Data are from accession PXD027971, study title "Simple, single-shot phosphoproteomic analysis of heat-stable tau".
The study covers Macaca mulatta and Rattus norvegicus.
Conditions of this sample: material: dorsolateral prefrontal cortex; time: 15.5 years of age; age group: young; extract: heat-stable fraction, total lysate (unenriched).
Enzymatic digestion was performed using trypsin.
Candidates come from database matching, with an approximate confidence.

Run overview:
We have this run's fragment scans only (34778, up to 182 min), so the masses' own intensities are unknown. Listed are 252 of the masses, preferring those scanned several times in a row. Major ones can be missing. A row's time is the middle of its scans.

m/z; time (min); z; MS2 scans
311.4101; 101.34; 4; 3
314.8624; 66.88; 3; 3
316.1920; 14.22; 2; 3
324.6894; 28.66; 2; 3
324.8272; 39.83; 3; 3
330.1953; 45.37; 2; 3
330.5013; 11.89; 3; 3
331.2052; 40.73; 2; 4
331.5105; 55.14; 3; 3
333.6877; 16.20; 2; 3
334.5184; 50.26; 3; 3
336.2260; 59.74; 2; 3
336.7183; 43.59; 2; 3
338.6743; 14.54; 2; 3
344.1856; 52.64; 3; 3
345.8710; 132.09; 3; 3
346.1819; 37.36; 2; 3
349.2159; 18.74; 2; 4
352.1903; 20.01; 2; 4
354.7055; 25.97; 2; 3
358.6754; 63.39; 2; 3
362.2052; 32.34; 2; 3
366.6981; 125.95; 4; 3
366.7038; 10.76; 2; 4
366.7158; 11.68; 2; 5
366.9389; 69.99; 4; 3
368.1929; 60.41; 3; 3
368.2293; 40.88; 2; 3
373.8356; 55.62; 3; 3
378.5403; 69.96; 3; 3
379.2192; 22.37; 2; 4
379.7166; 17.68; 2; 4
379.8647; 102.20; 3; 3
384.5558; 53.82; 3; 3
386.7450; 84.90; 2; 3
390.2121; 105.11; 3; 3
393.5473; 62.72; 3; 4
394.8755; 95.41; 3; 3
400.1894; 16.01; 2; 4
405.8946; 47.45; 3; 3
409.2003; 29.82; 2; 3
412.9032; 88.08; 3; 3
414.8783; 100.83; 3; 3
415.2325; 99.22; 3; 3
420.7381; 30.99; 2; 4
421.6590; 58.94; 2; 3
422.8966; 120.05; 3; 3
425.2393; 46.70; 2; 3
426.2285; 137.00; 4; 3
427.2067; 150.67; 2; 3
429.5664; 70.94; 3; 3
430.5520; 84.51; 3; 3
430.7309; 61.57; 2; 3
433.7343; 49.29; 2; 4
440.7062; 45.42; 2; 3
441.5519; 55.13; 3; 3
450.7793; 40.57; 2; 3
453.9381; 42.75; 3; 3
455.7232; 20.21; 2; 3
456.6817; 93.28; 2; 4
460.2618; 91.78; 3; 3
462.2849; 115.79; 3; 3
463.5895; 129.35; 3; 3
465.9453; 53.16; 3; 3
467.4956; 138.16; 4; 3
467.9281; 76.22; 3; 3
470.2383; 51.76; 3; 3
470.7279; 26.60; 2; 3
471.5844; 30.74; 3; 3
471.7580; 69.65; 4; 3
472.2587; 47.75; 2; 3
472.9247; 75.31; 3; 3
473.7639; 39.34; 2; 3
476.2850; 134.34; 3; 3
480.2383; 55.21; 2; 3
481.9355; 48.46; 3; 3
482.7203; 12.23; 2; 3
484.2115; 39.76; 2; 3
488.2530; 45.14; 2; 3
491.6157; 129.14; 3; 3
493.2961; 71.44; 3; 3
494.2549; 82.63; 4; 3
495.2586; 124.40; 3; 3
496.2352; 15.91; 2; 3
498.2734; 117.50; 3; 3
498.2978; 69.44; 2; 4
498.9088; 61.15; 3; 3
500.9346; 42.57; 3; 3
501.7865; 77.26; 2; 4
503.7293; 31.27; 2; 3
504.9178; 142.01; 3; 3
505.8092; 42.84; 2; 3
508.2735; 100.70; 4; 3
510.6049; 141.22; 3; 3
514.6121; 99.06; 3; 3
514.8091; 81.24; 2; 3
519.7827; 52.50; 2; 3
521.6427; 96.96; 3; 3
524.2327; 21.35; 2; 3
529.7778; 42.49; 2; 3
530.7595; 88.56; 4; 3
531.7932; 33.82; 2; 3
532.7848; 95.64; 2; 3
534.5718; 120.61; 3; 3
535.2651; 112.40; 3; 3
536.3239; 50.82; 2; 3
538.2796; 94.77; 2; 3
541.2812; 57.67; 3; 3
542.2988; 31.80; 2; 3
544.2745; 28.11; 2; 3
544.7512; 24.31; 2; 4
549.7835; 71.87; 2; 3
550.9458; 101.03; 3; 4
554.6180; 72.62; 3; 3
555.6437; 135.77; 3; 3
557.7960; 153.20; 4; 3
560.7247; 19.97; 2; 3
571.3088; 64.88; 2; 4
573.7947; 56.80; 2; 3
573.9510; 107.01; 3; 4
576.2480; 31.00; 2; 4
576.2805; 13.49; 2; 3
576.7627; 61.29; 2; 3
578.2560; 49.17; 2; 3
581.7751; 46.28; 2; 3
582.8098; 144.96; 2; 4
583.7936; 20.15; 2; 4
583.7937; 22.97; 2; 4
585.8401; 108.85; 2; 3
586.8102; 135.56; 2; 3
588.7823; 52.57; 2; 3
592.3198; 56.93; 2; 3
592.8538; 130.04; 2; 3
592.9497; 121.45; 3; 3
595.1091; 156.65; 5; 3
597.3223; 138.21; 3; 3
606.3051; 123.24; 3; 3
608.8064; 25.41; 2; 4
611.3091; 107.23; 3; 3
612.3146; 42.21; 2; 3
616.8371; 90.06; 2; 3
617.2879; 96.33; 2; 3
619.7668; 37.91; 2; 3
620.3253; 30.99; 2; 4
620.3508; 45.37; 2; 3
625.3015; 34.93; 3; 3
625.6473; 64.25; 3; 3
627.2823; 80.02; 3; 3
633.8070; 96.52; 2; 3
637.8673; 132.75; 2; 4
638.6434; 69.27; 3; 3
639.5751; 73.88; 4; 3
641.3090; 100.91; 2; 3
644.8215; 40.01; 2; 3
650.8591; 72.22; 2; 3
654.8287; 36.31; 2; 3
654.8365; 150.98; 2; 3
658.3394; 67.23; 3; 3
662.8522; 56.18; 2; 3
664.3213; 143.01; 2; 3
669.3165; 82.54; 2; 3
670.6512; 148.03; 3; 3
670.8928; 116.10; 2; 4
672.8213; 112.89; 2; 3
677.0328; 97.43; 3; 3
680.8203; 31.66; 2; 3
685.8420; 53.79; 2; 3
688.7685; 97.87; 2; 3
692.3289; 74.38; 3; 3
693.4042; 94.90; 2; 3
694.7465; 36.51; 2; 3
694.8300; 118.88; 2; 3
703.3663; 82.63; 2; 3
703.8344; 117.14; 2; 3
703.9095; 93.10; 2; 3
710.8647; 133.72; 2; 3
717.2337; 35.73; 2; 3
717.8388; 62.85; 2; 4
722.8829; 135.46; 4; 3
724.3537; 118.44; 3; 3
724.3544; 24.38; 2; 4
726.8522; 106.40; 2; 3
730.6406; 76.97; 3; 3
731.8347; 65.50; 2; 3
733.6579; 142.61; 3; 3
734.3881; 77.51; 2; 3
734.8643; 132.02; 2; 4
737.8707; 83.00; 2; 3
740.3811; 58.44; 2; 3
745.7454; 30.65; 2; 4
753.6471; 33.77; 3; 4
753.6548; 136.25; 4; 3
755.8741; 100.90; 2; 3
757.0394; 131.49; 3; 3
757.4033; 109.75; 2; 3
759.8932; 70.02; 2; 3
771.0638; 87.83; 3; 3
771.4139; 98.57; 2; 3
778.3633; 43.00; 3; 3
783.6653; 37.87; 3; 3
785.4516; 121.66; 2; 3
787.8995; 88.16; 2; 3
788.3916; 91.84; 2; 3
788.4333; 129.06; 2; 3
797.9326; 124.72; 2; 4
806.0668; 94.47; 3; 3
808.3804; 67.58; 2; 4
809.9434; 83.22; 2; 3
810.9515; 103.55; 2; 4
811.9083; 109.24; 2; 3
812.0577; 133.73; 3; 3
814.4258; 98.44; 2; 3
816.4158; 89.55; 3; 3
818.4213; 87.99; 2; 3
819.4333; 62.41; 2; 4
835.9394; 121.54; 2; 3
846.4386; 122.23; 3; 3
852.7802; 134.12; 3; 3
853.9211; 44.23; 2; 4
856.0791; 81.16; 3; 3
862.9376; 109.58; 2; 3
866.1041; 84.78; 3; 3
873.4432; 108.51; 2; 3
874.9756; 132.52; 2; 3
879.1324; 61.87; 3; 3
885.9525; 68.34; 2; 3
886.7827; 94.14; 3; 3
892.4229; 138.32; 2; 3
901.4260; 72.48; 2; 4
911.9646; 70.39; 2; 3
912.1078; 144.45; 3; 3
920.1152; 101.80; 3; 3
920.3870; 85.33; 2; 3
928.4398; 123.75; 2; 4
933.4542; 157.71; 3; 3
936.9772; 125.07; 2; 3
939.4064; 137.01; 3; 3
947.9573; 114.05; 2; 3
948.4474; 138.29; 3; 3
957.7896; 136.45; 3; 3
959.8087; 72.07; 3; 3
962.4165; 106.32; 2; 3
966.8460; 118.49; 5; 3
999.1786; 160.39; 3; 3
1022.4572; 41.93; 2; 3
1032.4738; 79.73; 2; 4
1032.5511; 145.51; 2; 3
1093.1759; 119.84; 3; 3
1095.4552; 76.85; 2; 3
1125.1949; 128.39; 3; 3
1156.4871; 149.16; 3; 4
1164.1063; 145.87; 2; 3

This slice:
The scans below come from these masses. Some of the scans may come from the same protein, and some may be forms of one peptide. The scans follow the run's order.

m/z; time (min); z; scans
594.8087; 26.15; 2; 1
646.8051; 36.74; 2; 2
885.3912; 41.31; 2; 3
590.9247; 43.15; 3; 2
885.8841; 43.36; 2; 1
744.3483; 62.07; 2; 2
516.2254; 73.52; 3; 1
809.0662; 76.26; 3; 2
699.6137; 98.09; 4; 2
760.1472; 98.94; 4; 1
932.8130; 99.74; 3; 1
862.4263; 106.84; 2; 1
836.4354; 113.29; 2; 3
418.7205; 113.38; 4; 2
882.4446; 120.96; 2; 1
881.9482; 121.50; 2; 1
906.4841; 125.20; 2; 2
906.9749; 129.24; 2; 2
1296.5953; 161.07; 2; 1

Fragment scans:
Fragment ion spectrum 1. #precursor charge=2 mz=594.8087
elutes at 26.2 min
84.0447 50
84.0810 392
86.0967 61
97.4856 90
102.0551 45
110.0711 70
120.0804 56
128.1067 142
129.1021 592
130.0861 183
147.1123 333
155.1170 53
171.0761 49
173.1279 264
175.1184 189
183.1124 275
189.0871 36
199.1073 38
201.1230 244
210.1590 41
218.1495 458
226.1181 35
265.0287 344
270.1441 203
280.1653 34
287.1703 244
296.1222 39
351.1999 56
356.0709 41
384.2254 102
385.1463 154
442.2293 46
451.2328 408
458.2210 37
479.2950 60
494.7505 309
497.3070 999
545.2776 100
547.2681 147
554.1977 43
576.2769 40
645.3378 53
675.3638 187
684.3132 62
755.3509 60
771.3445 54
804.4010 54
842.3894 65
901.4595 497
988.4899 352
Matched peaks: 147.1123 is y1, 218.1495 is y2, 547.2681 is y5, 675.3638 is y6, 804.4010 is y7, 901.4595 is y8, 451.2328 is y8^2, 988.4899 is y9, 494.7505 is y9^2, 545.2776 is y10^2, 201.1230 is b2, 129.1021 is y1-18, 130.0861 is y1-17, 458.2210 is y4-18, 442.2293 is y8-18^2, 183.1124 is b2-18, 270.1441 is b3-18, 173.1279 is a2, 171.0761 is internal-TS-18, 189.0871 is internal-TS, 684.3132 is internal-PEKAEE, 84.0447 is immonium E-18, 84.0810 is immonium K-17, 102.0551 is immonium E
ID: VTSPEKAEEAK (almost certain)
Protein: cAMP-regulated phosphoprotein 19 (Arpp19, Q712U5, Rattus norvegicus)

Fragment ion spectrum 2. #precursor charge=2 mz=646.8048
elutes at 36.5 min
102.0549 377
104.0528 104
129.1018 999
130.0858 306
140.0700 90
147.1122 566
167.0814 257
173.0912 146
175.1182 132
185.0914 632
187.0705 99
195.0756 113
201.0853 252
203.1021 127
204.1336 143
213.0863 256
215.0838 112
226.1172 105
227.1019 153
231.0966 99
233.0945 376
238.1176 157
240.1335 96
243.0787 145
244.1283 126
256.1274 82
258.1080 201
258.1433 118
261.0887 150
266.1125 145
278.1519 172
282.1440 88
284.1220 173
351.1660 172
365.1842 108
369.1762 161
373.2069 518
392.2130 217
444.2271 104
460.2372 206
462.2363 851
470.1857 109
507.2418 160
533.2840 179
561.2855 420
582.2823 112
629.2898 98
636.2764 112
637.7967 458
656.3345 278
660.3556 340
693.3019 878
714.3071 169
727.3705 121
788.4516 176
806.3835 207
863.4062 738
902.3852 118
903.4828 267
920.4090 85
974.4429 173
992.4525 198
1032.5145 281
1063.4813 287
Matched peaks: 147.1122 is y1, 373.2069 is y3, 460.2372 is y4, 561.2855 is y5, 660.3556 is y6, 788.4516 is y7, 903.4828 is y8, 1032.5145 is y9, 582.2823 is y10^2, 261.0887 is b2, 920.4090 is b8, 129.1018 is y1-18, 130.0858 is y1-17, 258.1433 is y2-18, 243.0787 is b2-18, 714.3071 is b6-18, 902.3852 is b8-18, 102.0549 is a1, 233.0945 is a2, 637.7967 is precursor-18^2, 104.0528 is immonium M
ID: EMEDKVTSPEK (almost certain)
Protein: cAMP-regulated phosphoprotein 19 (Arpp19, Q712U5, Rattus norvegicus)
Probably co-isolated: ETAEGLGEDSTGK/2 at m/z 647.29, with 204.1336 is y2, 231.0966 is b2, 392.2130 is y4, 507.2418 is y5, 693.3019 is y7, 806.3835 is y8, 863.4062 is y9, 992.4525 is y10, 1063.4813 is y11

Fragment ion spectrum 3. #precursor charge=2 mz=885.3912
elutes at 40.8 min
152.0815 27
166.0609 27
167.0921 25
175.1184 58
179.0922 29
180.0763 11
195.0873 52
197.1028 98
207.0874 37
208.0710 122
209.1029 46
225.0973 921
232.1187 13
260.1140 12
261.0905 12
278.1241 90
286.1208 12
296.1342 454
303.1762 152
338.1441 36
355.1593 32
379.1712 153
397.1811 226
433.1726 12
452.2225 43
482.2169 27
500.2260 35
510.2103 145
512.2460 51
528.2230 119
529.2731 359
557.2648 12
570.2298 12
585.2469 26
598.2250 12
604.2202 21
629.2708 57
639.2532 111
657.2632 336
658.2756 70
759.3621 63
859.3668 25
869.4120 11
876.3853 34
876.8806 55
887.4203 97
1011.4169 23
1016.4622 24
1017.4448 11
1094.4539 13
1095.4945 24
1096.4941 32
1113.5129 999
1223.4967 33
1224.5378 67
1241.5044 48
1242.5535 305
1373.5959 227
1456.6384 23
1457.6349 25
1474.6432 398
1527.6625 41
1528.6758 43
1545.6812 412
Matched peaks: 175.1184 is y1, 303.1762 is y2, 529.2731 is y4, 759.3621 is y6, 887.4203 is y7, 1016.4622 is y8, 1113.5129 is y9, 557.2648 is y9^2, 1242.5535 is y10, 1373.5959 is y11, 1474.6432 is y12, 1545.6812 is y13, 225.0973 is b2, 296.1342 is b3, 397.1811 is b4, 528.2230 is b5, 657.2632 is b6, 1011.4169 is b9, 1241.5044 is b11, 512.2460 is y4-17, 869.4120 is y7-18, 500.2260 is y8-17^2, 1095.4945 is y9-18, 1096.4941 is y9-17, 1224.5378 is y10-18, 1456.6384 is y12-18, 1527.6625 is y13-18, 207.0874 is b2-18, 278.1241 is b3-18, 379.1712 is b4-18, 510.2103 is b5-18, 639.2532 is b6-18, 1094.4539 is b10-18, 1223.4967 is b11-18, 197.1028 is a2, 629.2708 is a6, 876.3853 is precursor-18^2, 876.8806 is precursor-17^2, 209.1029 is internal-HA, 261.0905 is internal-ME, 355.1593 is internal-PEQ, 433.1726 is internal-ATME, 585.2469 is internal-PEQTE, 1457.6349 is y12-18+i, 1528.6758 is y13-18+i
ID: SHATMEPEQTEPEQR (almost certain)
Protein: Microtubule associated protein 1A (EGK_17426, G7MX09)

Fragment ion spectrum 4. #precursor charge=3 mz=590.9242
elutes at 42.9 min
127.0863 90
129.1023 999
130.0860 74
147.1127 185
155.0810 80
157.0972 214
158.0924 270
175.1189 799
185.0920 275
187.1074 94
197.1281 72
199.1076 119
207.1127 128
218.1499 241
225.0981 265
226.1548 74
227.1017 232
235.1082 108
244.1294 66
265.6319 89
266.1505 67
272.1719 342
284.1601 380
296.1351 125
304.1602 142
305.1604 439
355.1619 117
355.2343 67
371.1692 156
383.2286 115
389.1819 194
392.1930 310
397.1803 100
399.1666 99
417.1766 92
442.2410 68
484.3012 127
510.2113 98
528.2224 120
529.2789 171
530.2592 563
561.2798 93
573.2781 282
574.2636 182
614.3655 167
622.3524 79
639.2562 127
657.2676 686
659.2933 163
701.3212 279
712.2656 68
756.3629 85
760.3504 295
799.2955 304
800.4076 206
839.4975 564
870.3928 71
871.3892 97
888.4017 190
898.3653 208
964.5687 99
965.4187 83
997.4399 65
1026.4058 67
Relative to scan 3, the neutral mass is about 0.98 Da heavier. Recurring here: scan 3's b2, b3, b4, b5, b6 and y1. Moved by the same mass: scan 3's y2 to 304.1602, y4 to 530.2592, y6 to 760.3504, y7 to 888.4017.
Matched peaks: 175.1189 is y1, 304.1602 is y2, 530.2592 is y4, 265.6319 is y4^2, 659.2933 is y5, 760.3504 is y6, 888.4017 is y7, 225.0981 is b2, 296.1351 is b3, 397.1803 is b4, 528.2224 is b5, 657.2676 is b6, 158.0924 is y1-17, 870.3928 is y7-18, 871.3892 is y7-17, 510.2113 is b5-18, 639.2562 is b6-18, 355.1619 is internal-PEQ
ID: SHATMEPEQTEPEQ(deam)R (almost certain)
Protein: Microtubule associated protein 1A (EGK_17426, G7MX09)

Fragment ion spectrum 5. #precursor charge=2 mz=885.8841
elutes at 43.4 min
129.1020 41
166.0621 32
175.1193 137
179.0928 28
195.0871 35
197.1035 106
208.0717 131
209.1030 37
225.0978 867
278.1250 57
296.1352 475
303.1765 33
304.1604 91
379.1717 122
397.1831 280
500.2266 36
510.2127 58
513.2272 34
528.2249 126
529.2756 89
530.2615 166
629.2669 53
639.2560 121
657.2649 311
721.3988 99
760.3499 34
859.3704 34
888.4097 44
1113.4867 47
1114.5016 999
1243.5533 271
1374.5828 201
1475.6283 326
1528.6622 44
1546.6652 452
The same neutral mass as scan 4, in a different charge state and at about the same time. Recurring here: scan 4's b4, b5, b6, y1, y2, y4, y6 and y7.
Matched peaks: 175.1193 is y1, 304.1604 is y2, 530.2615 is y4, 760.3499 is y6, 888.4097 is y7, 1114.5016 is y9, 1243.5533 is y10, 1374.5828 is y11, 1475.6283 is y12, 1546.6652 is y13, 225.0978 is b2, 296.1352 is b3, 397.1831 is b4, 528.2249 is b5, 657.2649 is b6, 513.2272 is y4-17, 500.2266 is y8-18^2, 1528.6622 is y13-18, 278.1250 is b3-18, 379.1717 is b4-18, 510.2127 is b5-18, 639.2560 is b6-18, 197.1035 is a2, 629.2669 is a6, 209.1030 is internal-HA
ID: SHATMEPEQTEPEQ(deam)R (highly likely)
Protein: Microtubule associated protein 1A (EGK_17426, G7MX09)

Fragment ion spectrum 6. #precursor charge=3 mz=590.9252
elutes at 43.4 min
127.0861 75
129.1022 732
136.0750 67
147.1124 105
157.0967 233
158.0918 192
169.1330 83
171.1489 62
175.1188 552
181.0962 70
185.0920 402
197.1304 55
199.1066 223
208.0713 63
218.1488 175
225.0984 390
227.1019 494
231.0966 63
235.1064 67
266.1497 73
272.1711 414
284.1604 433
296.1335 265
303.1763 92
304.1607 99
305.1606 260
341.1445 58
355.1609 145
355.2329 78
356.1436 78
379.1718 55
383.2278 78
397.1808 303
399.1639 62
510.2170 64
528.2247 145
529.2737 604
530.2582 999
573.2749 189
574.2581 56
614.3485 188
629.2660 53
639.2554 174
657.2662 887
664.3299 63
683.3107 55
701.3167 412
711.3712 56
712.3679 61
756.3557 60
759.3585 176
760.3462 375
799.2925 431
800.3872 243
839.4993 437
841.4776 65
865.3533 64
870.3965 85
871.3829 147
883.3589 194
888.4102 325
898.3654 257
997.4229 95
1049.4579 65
Same neutral mass as scan 5, at another charge and at about the same time. Recurring here: that scan's b4, b5, b6, y1, y2, y4, y6 and y7.
Matched peaks: 175.1188 is y1, 304.1607 is y2, 530.2582 is y4, 760.3462 is y6, 888.4102 is y7, 225.0984 is b2, 296.1335 is b3, 397.1808 is b4, 528.2247 is b5, 657.2662 is b6, 883.3589 is b8, 158.0918 is y1-17, 870.3965 is y7-18, 871.3829 is y7-17, 379.1718 is b4-18, 510.2170 is b5-18, 639.2554 is b6-18, 865.3533 is b8-18, 629.2660 is a6, 355.1609 is internal-PEQ, 356.1436 is internal-EPE
ID: SHATMEPEQTEPEQ(deam)R (highly likely)
Protein: Microtubule associated protein 1A (EGK_17426, G7MX09)

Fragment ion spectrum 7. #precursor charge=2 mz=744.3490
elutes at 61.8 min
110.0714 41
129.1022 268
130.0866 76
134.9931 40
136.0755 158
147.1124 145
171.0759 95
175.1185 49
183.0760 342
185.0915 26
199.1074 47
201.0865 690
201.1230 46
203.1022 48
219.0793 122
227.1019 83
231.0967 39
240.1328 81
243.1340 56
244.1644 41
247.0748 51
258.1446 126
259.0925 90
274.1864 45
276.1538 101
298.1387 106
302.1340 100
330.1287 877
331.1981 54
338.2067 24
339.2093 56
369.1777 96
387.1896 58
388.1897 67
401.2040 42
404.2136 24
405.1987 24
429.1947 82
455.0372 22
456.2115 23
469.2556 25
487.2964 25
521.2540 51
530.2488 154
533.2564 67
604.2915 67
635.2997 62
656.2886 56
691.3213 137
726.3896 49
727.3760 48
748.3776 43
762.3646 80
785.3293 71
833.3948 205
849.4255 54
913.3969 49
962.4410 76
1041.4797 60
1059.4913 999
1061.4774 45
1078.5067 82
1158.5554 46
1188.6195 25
Matched peaks: 147.1124 is y1, 404.2136 is y3, 533.2564 is y4, 604.2915 is y5, 691.3213 is y6, 762.3646 is y7, 833.3948 is y8, 962.4410 is y9, 1059.4913 is y10, 530.2488 is y10^2, 1158.5554 is y11, 201.0865 is b2, 330.1287 is b3, 429.1947 is b4, 129.1022 is y1-18, 130.0866 is y1-17, 258.1446 is y2-17, 387.1896 is y3-17, 1041.4797 is y10-18, 635.2997 is y12-18^2, 183.0760 is b2-18, 302.1340 is a3, 401.2040 is a4, 199.1074 is internal-PE-28, 227.1019 is internal-PE, 231.0967 is internal-EE-28, 259.0925 is internal-EE, 298.1387 is internal-PEA, 369.1777 is internal-PEAA
ID: (ac)-SAEVPEAASAEEQK (almost certain)
Protein: cAMP-regulated phosphoprotein 19 (Arpp19, Q712U5, Rattus norvegicus)

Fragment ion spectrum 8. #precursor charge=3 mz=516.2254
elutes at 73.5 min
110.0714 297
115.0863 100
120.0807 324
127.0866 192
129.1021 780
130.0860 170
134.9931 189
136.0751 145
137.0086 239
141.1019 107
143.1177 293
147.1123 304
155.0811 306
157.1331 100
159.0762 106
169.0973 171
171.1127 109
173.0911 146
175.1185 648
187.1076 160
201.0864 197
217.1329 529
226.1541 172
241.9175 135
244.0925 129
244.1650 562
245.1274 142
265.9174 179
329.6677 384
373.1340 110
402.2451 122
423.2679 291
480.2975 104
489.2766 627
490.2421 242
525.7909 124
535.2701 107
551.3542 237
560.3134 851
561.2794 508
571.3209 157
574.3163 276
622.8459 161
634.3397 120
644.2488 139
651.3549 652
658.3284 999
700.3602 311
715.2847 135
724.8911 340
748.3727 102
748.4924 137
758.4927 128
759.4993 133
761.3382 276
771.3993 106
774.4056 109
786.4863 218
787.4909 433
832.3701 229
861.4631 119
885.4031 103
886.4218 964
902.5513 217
Matched peaks: 175.1185 is y1, 490.2421 is y3, 561.2794 is y4, 658.3284 is y5, 329.6677 is y5^2, 761.3382 is y6, 832.3701 is y7, 201.0864 is b2, 644.2488 is b6, 715.2847 is b7, 885.4031 is y8-18, 173.0911 is a2, 373.1340 is internal-ENE
ID: AENEEAAACPAWER (almost certain)
Protein: Microtubule associated protein 1A (EGK_17426, G7MX09)

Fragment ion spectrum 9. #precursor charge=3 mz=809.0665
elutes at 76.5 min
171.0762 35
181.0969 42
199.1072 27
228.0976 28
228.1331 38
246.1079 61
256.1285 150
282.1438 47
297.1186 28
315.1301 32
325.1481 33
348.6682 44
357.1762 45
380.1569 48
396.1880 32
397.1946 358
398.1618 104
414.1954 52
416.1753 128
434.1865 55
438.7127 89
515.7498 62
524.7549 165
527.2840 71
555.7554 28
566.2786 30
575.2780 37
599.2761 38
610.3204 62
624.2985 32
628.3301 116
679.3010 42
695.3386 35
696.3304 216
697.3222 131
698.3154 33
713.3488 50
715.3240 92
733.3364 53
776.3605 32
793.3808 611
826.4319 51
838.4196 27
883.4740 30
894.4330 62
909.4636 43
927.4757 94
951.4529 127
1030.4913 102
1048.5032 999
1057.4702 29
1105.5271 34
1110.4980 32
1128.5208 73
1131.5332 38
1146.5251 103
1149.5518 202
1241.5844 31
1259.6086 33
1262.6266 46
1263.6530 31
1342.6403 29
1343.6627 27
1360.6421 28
Matched peaks: 357.1762 is b4, 414.1954 is b5, 713.3488 is b7, 826.4319 is b8, 282.1438 is b3-18, 396.1880 is b5-18, 695.3386 is b7-18
ID: LADGGWLIPSDDGKAGKEEFYR isolated at M+1 (less likely)
Protein: Breast cancer type 2 susceptibility protein homolog (Brca2, O35923, Rattus norvegicus), if the peptide is right

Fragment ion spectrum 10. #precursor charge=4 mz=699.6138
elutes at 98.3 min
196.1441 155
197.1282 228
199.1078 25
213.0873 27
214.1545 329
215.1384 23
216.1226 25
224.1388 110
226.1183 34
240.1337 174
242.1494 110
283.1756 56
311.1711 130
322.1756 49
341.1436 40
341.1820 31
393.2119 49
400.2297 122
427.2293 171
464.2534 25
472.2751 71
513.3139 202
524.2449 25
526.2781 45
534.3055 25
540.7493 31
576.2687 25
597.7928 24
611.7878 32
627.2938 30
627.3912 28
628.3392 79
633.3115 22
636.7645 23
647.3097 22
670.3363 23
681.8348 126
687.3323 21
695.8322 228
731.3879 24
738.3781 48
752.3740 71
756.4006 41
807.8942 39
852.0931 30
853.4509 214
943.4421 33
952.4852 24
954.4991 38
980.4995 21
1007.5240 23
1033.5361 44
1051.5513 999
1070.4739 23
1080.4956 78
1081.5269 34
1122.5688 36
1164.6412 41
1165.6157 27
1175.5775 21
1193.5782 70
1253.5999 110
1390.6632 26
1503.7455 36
Matched peaks: 400.2297 is y3, 513.3139 is y4, 628.3392 is y5, 756.4006 is y6, 853.4509 is y7, 427.2293 is y7^2, 954.4991 is y8, 1051.5513 is y9, 526.2781 is y9^2, 1164.6412 is y10, 952.4852 is y17^2, 852.0931 is y24^3, 242.1494 is b2, 1122.5688 is b11, 1033.5361 is y9-18, 1007.5240 is y18-18^2, 224.1388 is b2-18, 322.1756 is b3-17, 393.2119 is b4-17, 464.2534 is b5-17, 534.3055 is b6-18, 807.8942 is b16-17^2, 214.1545 is a2, 199.1078 is internal-PT, 213.0873 is internal-PD, 226.1183 is internal-PQ, 240.1337 is internal-PAA, 311.1711 is internal-PAAA, 341.1436 is internal-PQD, 341.1820 is internal-PDK, 670.3363 is internal-PDKTEV
ID: QLPAAAPDKTEVTGDHIPTPQDLPQR (highly likely)
Protein: cAMP-regulated phosphoprotein 19 (Arpp19, Q712U5, Rattus norvegicus)

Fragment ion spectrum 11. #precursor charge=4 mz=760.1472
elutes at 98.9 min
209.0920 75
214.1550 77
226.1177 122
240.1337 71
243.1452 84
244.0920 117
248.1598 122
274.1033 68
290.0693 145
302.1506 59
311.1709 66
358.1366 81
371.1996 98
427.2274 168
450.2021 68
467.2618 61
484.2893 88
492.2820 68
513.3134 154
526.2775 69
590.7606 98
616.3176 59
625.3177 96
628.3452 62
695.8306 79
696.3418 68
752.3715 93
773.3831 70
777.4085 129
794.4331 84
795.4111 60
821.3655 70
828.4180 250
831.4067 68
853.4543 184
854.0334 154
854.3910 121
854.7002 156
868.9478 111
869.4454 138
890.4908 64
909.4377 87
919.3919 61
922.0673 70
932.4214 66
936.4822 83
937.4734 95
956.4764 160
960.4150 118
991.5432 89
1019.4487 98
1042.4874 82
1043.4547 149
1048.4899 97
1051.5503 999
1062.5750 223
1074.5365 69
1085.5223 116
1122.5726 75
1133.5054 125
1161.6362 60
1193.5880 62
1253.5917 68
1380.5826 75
Relative to scan 10, the neutral mass is about 242.13 Da heavier. The peaks in common include that scan's y4, y5, y7, y7^2, y9 and y9^2. Shifted by that mass: scan 10's b2 to 484.2893 (b4 here).
Matched peaks: 513.3134 is y4, 628.3452 is y5, 853.4543 is y7, 427.2274 is y7^2, 1051.5503 is y9, 526.2775 is y9^2, 1122.5726 is y20^2, 1193.5880 is y22^2, 243.1452 is b2, 371.1996 is b3, 484.2893 is b4, 868.9478 is b17^2, 937.4734 is b18^2, 625.3177 is b18^3, 936.4822 is y8-18, 828.4180 is y15-18^2, 226.1177 is b2-17, 467.2618 is b4-17, 240.1337 is internal-PAA, 274.1033 is internal-TGD, 311.1709 is internal-PAAA, 869.4454 is b17^2+i
ID: NKQLPAAAPDKTEVTGDHIPTPQDLPQR (highly likely)
Protein: cAMP-regulated phosphoprotein 19 (Arpp19, Q712U5, Rattus norvegicus)

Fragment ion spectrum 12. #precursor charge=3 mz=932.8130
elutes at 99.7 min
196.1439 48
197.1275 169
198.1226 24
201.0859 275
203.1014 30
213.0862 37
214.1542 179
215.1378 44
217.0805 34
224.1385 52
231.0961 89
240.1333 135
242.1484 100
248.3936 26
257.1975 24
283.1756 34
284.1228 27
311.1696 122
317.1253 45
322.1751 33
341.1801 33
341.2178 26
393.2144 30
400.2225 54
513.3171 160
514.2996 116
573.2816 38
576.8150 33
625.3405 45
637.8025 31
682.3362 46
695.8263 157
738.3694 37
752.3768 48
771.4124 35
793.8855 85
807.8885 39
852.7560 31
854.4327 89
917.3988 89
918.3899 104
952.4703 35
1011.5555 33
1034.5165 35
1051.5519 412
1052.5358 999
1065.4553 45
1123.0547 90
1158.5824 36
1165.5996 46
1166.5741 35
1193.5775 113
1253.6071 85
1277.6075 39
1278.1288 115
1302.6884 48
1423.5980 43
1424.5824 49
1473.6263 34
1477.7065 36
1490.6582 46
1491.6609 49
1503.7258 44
Compared with scan 10, the neutral mass is about 0.99 Da heavier. Recurring here: scan 10's b2, y3 and y4. Moved by the same mass: that scan's y7 to 854.4327, y9 to 1052.5358.
Matched peaks: 400.2225 is y3, 513.3171 is y4, 854.4327 is y7, 1052.5358 is y9, 1165.5996 is y10, 1302.6884 is y11, 1123.0547 is y20^2, 1158.5824 is y21^2, 1278.1288 is y24^2, 242.1484 is b2, 1034.5165 is y9-18, 224.1385 is b2-18, 322.1751 is b3-17, 393.2144 is b4-17, 1477.7065 is b15-17, 807.8885 is b16-17^2, 214.1542 is a2, 203.1014 is internal-TE-28, 213.0862 is internal-PD, 231.0961 is internal-TE, 240.1333 is internal-PAA, 284.1228 is internal-APD, 311.1696 is internal-PAAA, 341.1801 is internal-PDK
ID: QLPAAAPDKTEVTGDHIPTPQ(deam)DLPQR (more likely than not) or QLPAAAPDKTEVTGDHIPTPQDLPQ(deam)R (less likely)
The site of the modification is ambiguous.
Protein: cAMP-regulated phosphoprotein 19 (Arpp19, Q712U5, Rattus norvegicus)

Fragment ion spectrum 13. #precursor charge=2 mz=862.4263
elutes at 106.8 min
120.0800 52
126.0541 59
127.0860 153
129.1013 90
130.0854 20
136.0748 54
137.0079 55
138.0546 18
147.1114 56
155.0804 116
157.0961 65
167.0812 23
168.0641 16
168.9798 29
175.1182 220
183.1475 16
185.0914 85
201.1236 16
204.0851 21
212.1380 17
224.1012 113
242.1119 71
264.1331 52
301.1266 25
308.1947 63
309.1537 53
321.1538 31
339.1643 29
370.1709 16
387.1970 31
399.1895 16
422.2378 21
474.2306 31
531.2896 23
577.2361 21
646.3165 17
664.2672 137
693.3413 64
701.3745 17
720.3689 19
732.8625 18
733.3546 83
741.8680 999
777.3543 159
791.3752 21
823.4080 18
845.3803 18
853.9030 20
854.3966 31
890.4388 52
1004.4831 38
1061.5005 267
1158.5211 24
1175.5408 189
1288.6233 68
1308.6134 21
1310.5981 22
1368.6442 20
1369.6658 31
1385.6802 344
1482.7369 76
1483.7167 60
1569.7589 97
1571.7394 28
Matched peaks: 175.1182 is y1, 387.1970 is y3, 474.2306 is y4, 577.2361 is y5, 664.2672 is y6, 777.3543 is y7, 890.4388 is y8, 1004.4831 is y9, 1061.5005 is y10, 1175.5408 is y11, 1288.6233 is y12, 1385.6802 is y13, 693.3413 is y13^2, 1482.7369 is y14, 741.8680 is y14^2, 1569.7589 is y15, 155.0804 is b2, 242.1119 is b3, 339.1643 is b4, 720.3689 is b8, 370.1709 is y3-17, 1158.5211 is y11-17, 1368.6442 is y13-17, 732.8625 is y14-18^2, 733.3546 is y14-17^2, 224.1012 is b3-18, 321.1538 is b4-18, 531.2896 is b6-18, 646.3165 is b7-17, 127.0860 is a2, 853.9030 is precursor-17^2, 157.0961 is internal-PS-28, 167.0812 is internal-PS-18, 185.0914 is internal-PS, 201.1236 is internal-LS, 308.1947 is internal-PPL, 422.2378 is internal-PPLN
ID: GPSPPLNGNILSCSPDR (almost certain)
Protein: Microtubule associated protein 1A (EGK_17426, G7MX09)

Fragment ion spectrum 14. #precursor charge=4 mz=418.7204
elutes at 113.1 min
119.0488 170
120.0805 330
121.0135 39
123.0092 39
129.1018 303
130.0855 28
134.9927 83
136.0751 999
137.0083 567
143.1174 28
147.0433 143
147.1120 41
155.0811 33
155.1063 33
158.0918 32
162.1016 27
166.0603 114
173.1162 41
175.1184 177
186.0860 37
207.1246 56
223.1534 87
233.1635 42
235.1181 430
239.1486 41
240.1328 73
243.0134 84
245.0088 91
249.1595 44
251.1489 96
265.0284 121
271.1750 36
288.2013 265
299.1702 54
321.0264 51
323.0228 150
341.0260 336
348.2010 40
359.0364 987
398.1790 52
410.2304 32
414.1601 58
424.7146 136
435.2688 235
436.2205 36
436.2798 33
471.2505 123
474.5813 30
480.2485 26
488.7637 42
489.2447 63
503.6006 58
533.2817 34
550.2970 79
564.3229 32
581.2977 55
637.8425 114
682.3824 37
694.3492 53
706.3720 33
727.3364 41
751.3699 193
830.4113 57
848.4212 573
Matched peaks: 175.1184 is y1, 288.2013 is y2, 435.2688 is y3, 550.2970 is y4, 694.3492 is y6, 751.3699 is y7, 848.4212 is y8, 424.7146 is y8^2, 488.7637 is y9^2, 581.2977 is y11^2, 637.8425 is y12^2, 706.3720 is y13^2, 471.2505 is y13^3, 503.6006 is y14^3, 398.1790 is b3, 158.0918 is y1-17, 271.1750 is y2-17, 830.4113 is y8-18, 480.2485 is y9-17^2, 155.0811 is internal-PG, 186.0860 is internal-GQ, 207.1246 is internal-PH-28, 223.1534 is internal-HL-28, 235.1181 is internal-PH, 251.1489 is internal-HL, 299.1702 is internal-LGQ, 348.2010 is internal-PHL, 414.1601 is internal-PGGSD, 533.2817 is internal-PHLGQ, 120.0805 is immonium F, 136.0751 is immonium Y
ID: YPHLGQKPGGSDFLR (almost certain)
Protein: cAMP-regulated phosphoprotein 19 (Arpp19, Q712U5, Rattus norvegicus)

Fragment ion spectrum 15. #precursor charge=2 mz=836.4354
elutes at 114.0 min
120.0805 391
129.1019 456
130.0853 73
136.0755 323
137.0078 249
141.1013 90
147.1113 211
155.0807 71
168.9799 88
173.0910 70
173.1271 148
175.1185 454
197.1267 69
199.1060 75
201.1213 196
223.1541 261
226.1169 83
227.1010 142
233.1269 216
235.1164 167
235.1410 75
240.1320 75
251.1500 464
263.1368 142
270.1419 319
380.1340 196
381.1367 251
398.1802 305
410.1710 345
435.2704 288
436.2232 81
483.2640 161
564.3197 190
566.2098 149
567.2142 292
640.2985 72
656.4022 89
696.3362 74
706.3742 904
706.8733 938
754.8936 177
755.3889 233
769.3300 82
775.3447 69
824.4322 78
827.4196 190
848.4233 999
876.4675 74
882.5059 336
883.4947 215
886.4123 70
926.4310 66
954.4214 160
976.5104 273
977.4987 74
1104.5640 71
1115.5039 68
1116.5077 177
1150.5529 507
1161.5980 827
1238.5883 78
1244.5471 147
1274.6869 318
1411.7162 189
The same neutral mass as scan 14, at another charge. The peaks in common include that scan's b3, y1, y3, y8 and y13^2.
Matched peaks: 175.1185 is y1, 435.2704 is y3, 848.4233 is y8, 976.5104 is y9, 1104.5640 is y10, 1161.5980 is y11, 1274.6869 is y12, 1411.7162 is y13, 706.3742 is y13^2, 754.8936 is y14^2, 398.1802 is b3, 696.3362 is b6, 824.4322 is b7, 233.1269 is a2, 827.4196 is precursor-18^2, 155.0807 is internal-PG, 223.1541 is internal-HL-28, 235.1164 is internal-PH, 251.1500 is internal-HL, 120.0805 is immonium F, 136.0755 is immonium Y, 706.8733 is y13^2+i, 755.3889 is y14^2+i
ID: YPHLGQKPGGSDFLR (almost certain)
Protein: cAMP-regulated phosphoprotein 19 (Arpp19, Q712U5, Rattus norvegicus)

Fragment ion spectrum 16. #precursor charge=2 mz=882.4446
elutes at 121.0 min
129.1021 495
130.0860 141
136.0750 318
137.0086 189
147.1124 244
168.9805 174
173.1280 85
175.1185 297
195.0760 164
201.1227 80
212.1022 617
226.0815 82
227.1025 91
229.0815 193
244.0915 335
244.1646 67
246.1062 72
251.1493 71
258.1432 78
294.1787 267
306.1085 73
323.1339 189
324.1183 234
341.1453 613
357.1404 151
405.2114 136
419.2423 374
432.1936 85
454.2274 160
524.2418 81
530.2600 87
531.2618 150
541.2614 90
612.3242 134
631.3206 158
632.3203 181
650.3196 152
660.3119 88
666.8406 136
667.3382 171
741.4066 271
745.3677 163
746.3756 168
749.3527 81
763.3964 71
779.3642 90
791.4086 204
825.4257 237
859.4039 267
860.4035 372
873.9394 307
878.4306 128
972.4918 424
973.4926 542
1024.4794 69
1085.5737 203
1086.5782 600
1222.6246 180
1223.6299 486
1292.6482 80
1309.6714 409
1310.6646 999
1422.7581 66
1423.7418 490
Matched peaks: 175.1185 is y1, 419.2423 is y3, 631.3206 is y5, 745.3677 is y6, 860.4035 is y7, 973.4926 is y8, 1086.5782 is y9, 1223.6299 is y10, 612.3242 is y10^2, 1310.6646 is y11, 1423.7418 is y12, 825.4257 is y14^2, 212.1022 is b2, 341.1453 is b3, 454.2274 is b4, 541.2614 is b5, 791.4086 is b7, 1292.6482 is y11-18, 195.0760 is b2-17, 323.1339 is b3-18, 324.1183 is b3-17, 524.2418 is b5-17, 660.3119 is b6-18, 873.9394 is precursor-17^2, 173.1280 is internal-IS-28, 201.1227 is internal-IS, 227.1025 is internal-PE, 251.1493 is internal-HL
ID: NPEISHLLN(deam)NPDIMR (highly likely)
Protein: Ubiquilin-2 (UBQLN2, F6TBT9)

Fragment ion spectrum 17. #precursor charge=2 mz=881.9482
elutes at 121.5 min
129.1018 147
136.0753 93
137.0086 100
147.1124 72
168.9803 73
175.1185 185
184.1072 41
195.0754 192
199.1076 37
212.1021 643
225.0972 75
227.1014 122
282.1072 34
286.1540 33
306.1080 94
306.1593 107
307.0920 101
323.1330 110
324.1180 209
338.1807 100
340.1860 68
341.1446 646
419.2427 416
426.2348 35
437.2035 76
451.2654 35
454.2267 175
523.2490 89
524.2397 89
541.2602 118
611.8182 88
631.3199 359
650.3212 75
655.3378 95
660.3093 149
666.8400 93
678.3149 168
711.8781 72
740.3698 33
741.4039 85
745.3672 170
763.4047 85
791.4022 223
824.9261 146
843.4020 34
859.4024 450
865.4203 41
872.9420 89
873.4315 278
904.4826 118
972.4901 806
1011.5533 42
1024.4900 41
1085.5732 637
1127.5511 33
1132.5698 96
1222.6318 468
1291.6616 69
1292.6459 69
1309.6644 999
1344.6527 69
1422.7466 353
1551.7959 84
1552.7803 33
Compared with scan 16, the neutral mass is about 0.99 Da lighter. Recurring here: that scan's b3, b4, b5, b7, y1, y3, y5 and y6. Shifted by that mass, divided by the ion's charge: scan 16's y7 to 859.4024, y8 to 972.4901, y9 to 1085.5732, y10 to 1222.6318, y10^2 to 611.8182.
Matched peaks: 175.1185 is y1, 306.1593 is y2, 419.2427 is y3, 631.3199 is y5, 745.3672 is y6, 859.4024 is y7, 972.4901 is y8, 1085.5732 is y9, 1222.6318 is y10, 611.8182 is y10^2, 1309.6644 is y11, 655.3378 is y11^2, 1422.7466 is y12, 711.8781 is y12^2, 1551.7959 is y13, 824.9261 is y14^2, 212.1021 is b2, 341.1446 is b3, 454.2267 is b4, 541.2602 is b5, 678.3149 is b6, 791.4022 is b7, 904.4826 is b8, 1132.5698 is b10, 1344.6527 is b12, 1291.6616 is y11-18, 1292.6459 is y11-17, 195.0754 is b2-17, 323.1330 is b3-18, 324.1180 is b3-17, 437.2035 is b4-17, 523.2490 is b5-18, 660.3093 is b6-18, 184.1072 is a2, 426.2348 is a4, 650.3212 is a6, 763.4047 is a7, 872.9420 is precursor-18^2, 873.4315 is precursor-17^2, 199.1076 is internal-PE-28, 225.0972 is internal-SH, 227.1014 is internal-PE, 338.1807 is internal-ISH, 340.1860 is internal-PEI, 451.2654 is internal-ISHL
ID: NPEISHLLNNPDIMR (almost certain)
Protein: Ubiquilin-2 (UBQLN2, F6TBT9)

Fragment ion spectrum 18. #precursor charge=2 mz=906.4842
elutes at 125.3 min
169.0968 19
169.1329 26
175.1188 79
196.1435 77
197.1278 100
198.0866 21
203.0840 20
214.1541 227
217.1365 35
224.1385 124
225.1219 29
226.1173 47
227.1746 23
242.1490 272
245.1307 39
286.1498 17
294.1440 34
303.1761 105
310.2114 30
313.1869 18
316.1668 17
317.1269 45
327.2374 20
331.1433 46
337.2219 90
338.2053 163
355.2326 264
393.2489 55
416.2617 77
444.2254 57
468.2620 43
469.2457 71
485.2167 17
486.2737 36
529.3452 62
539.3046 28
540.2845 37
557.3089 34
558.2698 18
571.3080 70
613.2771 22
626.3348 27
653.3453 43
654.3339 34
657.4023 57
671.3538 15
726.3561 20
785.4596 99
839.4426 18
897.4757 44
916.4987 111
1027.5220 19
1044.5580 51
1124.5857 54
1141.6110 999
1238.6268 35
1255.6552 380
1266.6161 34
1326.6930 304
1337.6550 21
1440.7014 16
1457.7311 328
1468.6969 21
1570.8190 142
Matched peaks: 175.1188 is y1, 303.1761 is y2, 416.2617 is y3, 529.3452 is y4, 657.4023 is y5, 785.4596 is y6, 916.4987 is y7, 1044.5580 is y8, 1141.6110 is y9, 571.3080 is y9^2, 1255.6552 is y10, 1326.6930 is y11, 1457.7311 is y12, 1570.8190 is y13, 242.1490 is b2, 355.2326 is b3, 486.2737 is b4, 557.3089 is b5, 671.3538 is b6, 286.1498 is y2-17, 1124.5857 is y9-17, 1238.6268 is y10-17, 1440.7014 is y12-17, 224.1385 is b2-18, 225.1219 is b2-17, 337.2219 is b3-18, 338.2053 is b3-17, 468.2620 is b4-18, 469.2457 is b4-17, 539.3046 is b5-18, 540.2845 is b5-17, 653.3453 is b6-18, 654.3339 is b6-17, 214.1541 is a2, 327.2374 is a3, 897.4757 is precursor-18^2, 203.0840 is internal-MA, 217.1365 is internal-IM-28, 226.1173 is internal-PQ, 227.1746 is internal-LI, 245.1307 is internal-IM, 316.1668 is internal-IMA, 317.1269 is internal-MAN, 485.2167 is internal-PQMQ, 613.2771 is internal-PQMQQ, 726.3561 is internal-PQMQQL
ID: QLIMANPQMQQLIQR (almost certain)
Protein: Ubiquilin-2 (UBQLN2, F6TBT9)

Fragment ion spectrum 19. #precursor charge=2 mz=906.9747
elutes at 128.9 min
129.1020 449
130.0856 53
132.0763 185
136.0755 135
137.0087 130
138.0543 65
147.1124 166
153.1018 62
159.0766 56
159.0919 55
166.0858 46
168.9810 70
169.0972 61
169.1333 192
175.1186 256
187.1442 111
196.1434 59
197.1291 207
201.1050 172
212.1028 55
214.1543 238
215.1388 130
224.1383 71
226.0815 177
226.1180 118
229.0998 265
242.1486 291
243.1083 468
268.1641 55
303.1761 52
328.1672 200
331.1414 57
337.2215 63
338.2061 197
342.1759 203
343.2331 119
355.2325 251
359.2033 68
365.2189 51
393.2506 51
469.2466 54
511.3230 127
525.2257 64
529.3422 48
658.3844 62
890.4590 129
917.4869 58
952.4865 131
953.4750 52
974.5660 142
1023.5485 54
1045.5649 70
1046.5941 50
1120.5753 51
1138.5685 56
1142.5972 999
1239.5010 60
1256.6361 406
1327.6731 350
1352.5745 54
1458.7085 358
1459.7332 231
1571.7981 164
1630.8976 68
Relative to scan 18, this peptide measures about 0.98 Da heavier. Shared peaks include scan 18's b2, b3, y1, y2 and y4. Moved by the same mass: that scan's y5 to 658.3844, y7 to 917.4869, y9 to 1142.5972, y10 to 1256.6361, y11 to 1327.6731.
Matched peaks: 175.1186 is y1, 303.1761 is y2, 529.3422 is y4, 658.3844 is y5, 917.4869 is y7, 1142.5972 is y9, 1256.6361 is y10, 1327.6731 is y11, 1458.7085 is y12, 1571.7981 is y13, 242.1486 is b2, 355.2325 is b3, 224.1383 is b2-18, 337.2215 is b3-18, 338.2061 is b3-17, 469.2466 is b4-17, 214.1543 is a2, 212.1028 is internal-NP, 226.1180 is internal-PQ
ID: QLIMANPQMQQ(deam)LIQR (highly likely)
Protein: Ubiquilin-2 (UBQLN2, F6TBT9)

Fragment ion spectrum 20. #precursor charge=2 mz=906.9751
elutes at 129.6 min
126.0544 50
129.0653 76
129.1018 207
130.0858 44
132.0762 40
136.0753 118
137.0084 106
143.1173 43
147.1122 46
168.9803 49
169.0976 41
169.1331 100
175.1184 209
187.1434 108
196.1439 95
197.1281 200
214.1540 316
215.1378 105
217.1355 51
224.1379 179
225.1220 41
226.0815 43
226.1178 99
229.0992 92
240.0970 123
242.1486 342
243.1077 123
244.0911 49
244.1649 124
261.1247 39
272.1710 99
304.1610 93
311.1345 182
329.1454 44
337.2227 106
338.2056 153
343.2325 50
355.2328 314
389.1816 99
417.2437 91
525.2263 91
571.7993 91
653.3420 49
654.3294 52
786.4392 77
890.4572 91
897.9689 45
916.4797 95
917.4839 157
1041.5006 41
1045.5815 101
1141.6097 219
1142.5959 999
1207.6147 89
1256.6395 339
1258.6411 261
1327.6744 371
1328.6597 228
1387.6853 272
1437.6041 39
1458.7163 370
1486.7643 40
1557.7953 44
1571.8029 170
Same precursor as scan 19. A modification may sit on another residue here, which would move the fragments between the two sites. Shared peaks include that scan's b3, y1, y7, y9, y10, y11, y12 and y13.
Matched peaks: 175.1184 is y1, 304.1610 is y2, 417.2437 is y3, 786.4392 is y6, 917.4839 is y7, 1142.5959 is y9, 571.7993 is y9^2, 1256.6395 is y10, 1327.6744 is y11, 1458.7163 is y12, 1571.8029 is y13, 242.1486 is b2, 355.2328 is b3, 224.1379 is b2-18, 225.1220 is b2-17, 337.2227 is b3-18, 338.2056 is b3-17, 653.3420 is b6-18, 654.3294 is b6-17, 214.1540 is a2, 897.9689 is precursor-18^2, 226.1178 is internal-PQ
ID: QLIMANPQMQQLIQ(deam)R (almost certain)
Protein: Ubiquilin-2 (UBQLN2, F6TBT9)

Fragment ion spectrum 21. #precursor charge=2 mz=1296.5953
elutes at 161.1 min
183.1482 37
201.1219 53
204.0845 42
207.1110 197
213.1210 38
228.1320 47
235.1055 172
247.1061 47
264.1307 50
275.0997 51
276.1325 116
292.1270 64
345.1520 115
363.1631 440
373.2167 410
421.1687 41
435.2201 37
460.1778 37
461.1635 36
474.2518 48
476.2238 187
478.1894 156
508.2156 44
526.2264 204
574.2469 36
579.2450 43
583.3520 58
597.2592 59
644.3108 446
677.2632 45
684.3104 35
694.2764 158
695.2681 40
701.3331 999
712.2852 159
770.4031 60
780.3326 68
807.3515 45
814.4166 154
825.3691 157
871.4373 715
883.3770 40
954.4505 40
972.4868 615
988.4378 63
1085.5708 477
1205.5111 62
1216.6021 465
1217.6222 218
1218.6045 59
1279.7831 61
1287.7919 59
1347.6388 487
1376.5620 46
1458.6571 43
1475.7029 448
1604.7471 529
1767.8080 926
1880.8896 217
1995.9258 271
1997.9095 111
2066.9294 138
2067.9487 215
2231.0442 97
Matched peaks: 373.2167 is y3, 476.2238 is y4, 644.3108 is y6, 701.3331 is y7, 814.4166 is y8, 871.4373 is y9, 972.4868 is y10, 1085.5708 is y11, 1216.6021 is y12, 1347.6388 is y13, 1475.7029 is y14, 1604.7471 is y15, 1767.8080 is y16, 1880.8896 is y17, 1995.9258 is y18, 2066.9294 is y19, 235.1055 is b2, 363.1631 is b3, 526.2264 is b4, 597.2592 is b5, 712.2852 is b6, 825.3691 is b7, 988.4378 is b8, 1376.5620 is b11, 684.3104 is y7-17, 1458.6571 is y14-17, 345.1520 is b3-18, 508.2156 is b4-18, 579.2450 is b5-18, 694.2764 is b6-18, 695.2681 is b6-17, 807.3515 is b7-18, 207.1110 is a2, 228.1320 is internal-GLG, 264.1307 is internal-QY-28, 276.1325 is internal-FQ, 292.1270 is internal-QY, 421.1687 is internal-YEQ, 478.1894 is internal-QYAD, 2067.9487 is y19+i
ID: SFQYADIYEQMMLTGLGPACPTR (almost certain)
Protein: Microtubule associated protein 1A (EGK_17426, G7MX09)

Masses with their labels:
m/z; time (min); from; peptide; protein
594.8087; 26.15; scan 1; VTSPEKAEEAK; Arpp19
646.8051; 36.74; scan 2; EMEDKVTSPEK; Arpp19
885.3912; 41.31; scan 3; SHATMEPEQTEPEQR; Microtubule associated protein 1A (G7MX09)
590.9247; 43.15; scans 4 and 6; SHATMEPEQTEPEQ(deam)R; Microtubule associated protein 1A (G7MX09)
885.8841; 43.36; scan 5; SHATMEPEQTEPEQ(deam)R; Microtubule associated protein 1A (G7MX09)
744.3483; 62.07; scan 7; (ac)-SAEVPEAASAEEQK; Arpp19
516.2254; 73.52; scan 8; AENEEAAACPAWER; Microtubule associated protein 1A (G7MX09)
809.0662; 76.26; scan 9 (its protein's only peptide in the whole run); LADGGWLIPSDDGKAGKEEFYR isolated at M+1 (only a guess); Brca2, if the peptide is right (rests on one peptide)
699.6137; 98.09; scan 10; QLPAAAPDKTEVTGDHIPTPQDLPQR; Arpp19
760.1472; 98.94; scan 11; NKQLPAAAPDKTEVTGDHIPTPQDLPQR; Arpp19
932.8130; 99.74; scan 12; QLPAAAPDKTEVTGDHIPTPQ(deam)DLPQR (site uncertain); Arpp19
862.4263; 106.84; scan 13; GPSPPLNGNILSCSPDR; Microtubule associated protein 1A (G7MX09)
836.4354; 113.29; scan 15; YPHLGQKPGGSDFLR; Arpp19
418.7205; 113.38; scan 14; YPHLGQKPGGSDFLR; Arpp19
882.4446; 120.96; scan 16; NPEISHLLN(deam)NPDIMR; UBQLN2
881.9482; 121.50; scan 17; NPEISHLLNNPDIMR; UBQLN2
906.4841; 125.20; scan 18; QLIMANPQMQQLIQR; UBQLN2
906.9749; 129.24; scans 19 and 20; QLIMANPQMQQLIQ(deam)R; UBQLN2
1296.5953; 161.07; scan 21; SFQYADIYEQMMLTGLGPACPTR; Microtubule associated protein 1A (G7MX09)

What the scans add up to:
- Scans 1, 2, 7, 10, 11, 12, 14 and 15: 6 peptides of cAMP-regulated phosphoprotein 19 (Arpp19, Q712U5, Rattus norvegicus). These scans cover residues 2-31, 36-50 and 74-101 of its 112 residues.
- Scans 3, 4, 5, 6, 8, 13 and 21: 4 peptides of Microtubule associated protein 1A (EGK_17426, G7MX09). These scans cover residues 2221-2235, 2245-2267, 2353-2369 and 2658-2671 of its 2992 residues.
- Scans 16, 17, 18, 19 and 20: 2 peptides of Ubiquilin-2 (UBQLN2, F6TBT9). These scans cover residues 203-232 of its 624 residues.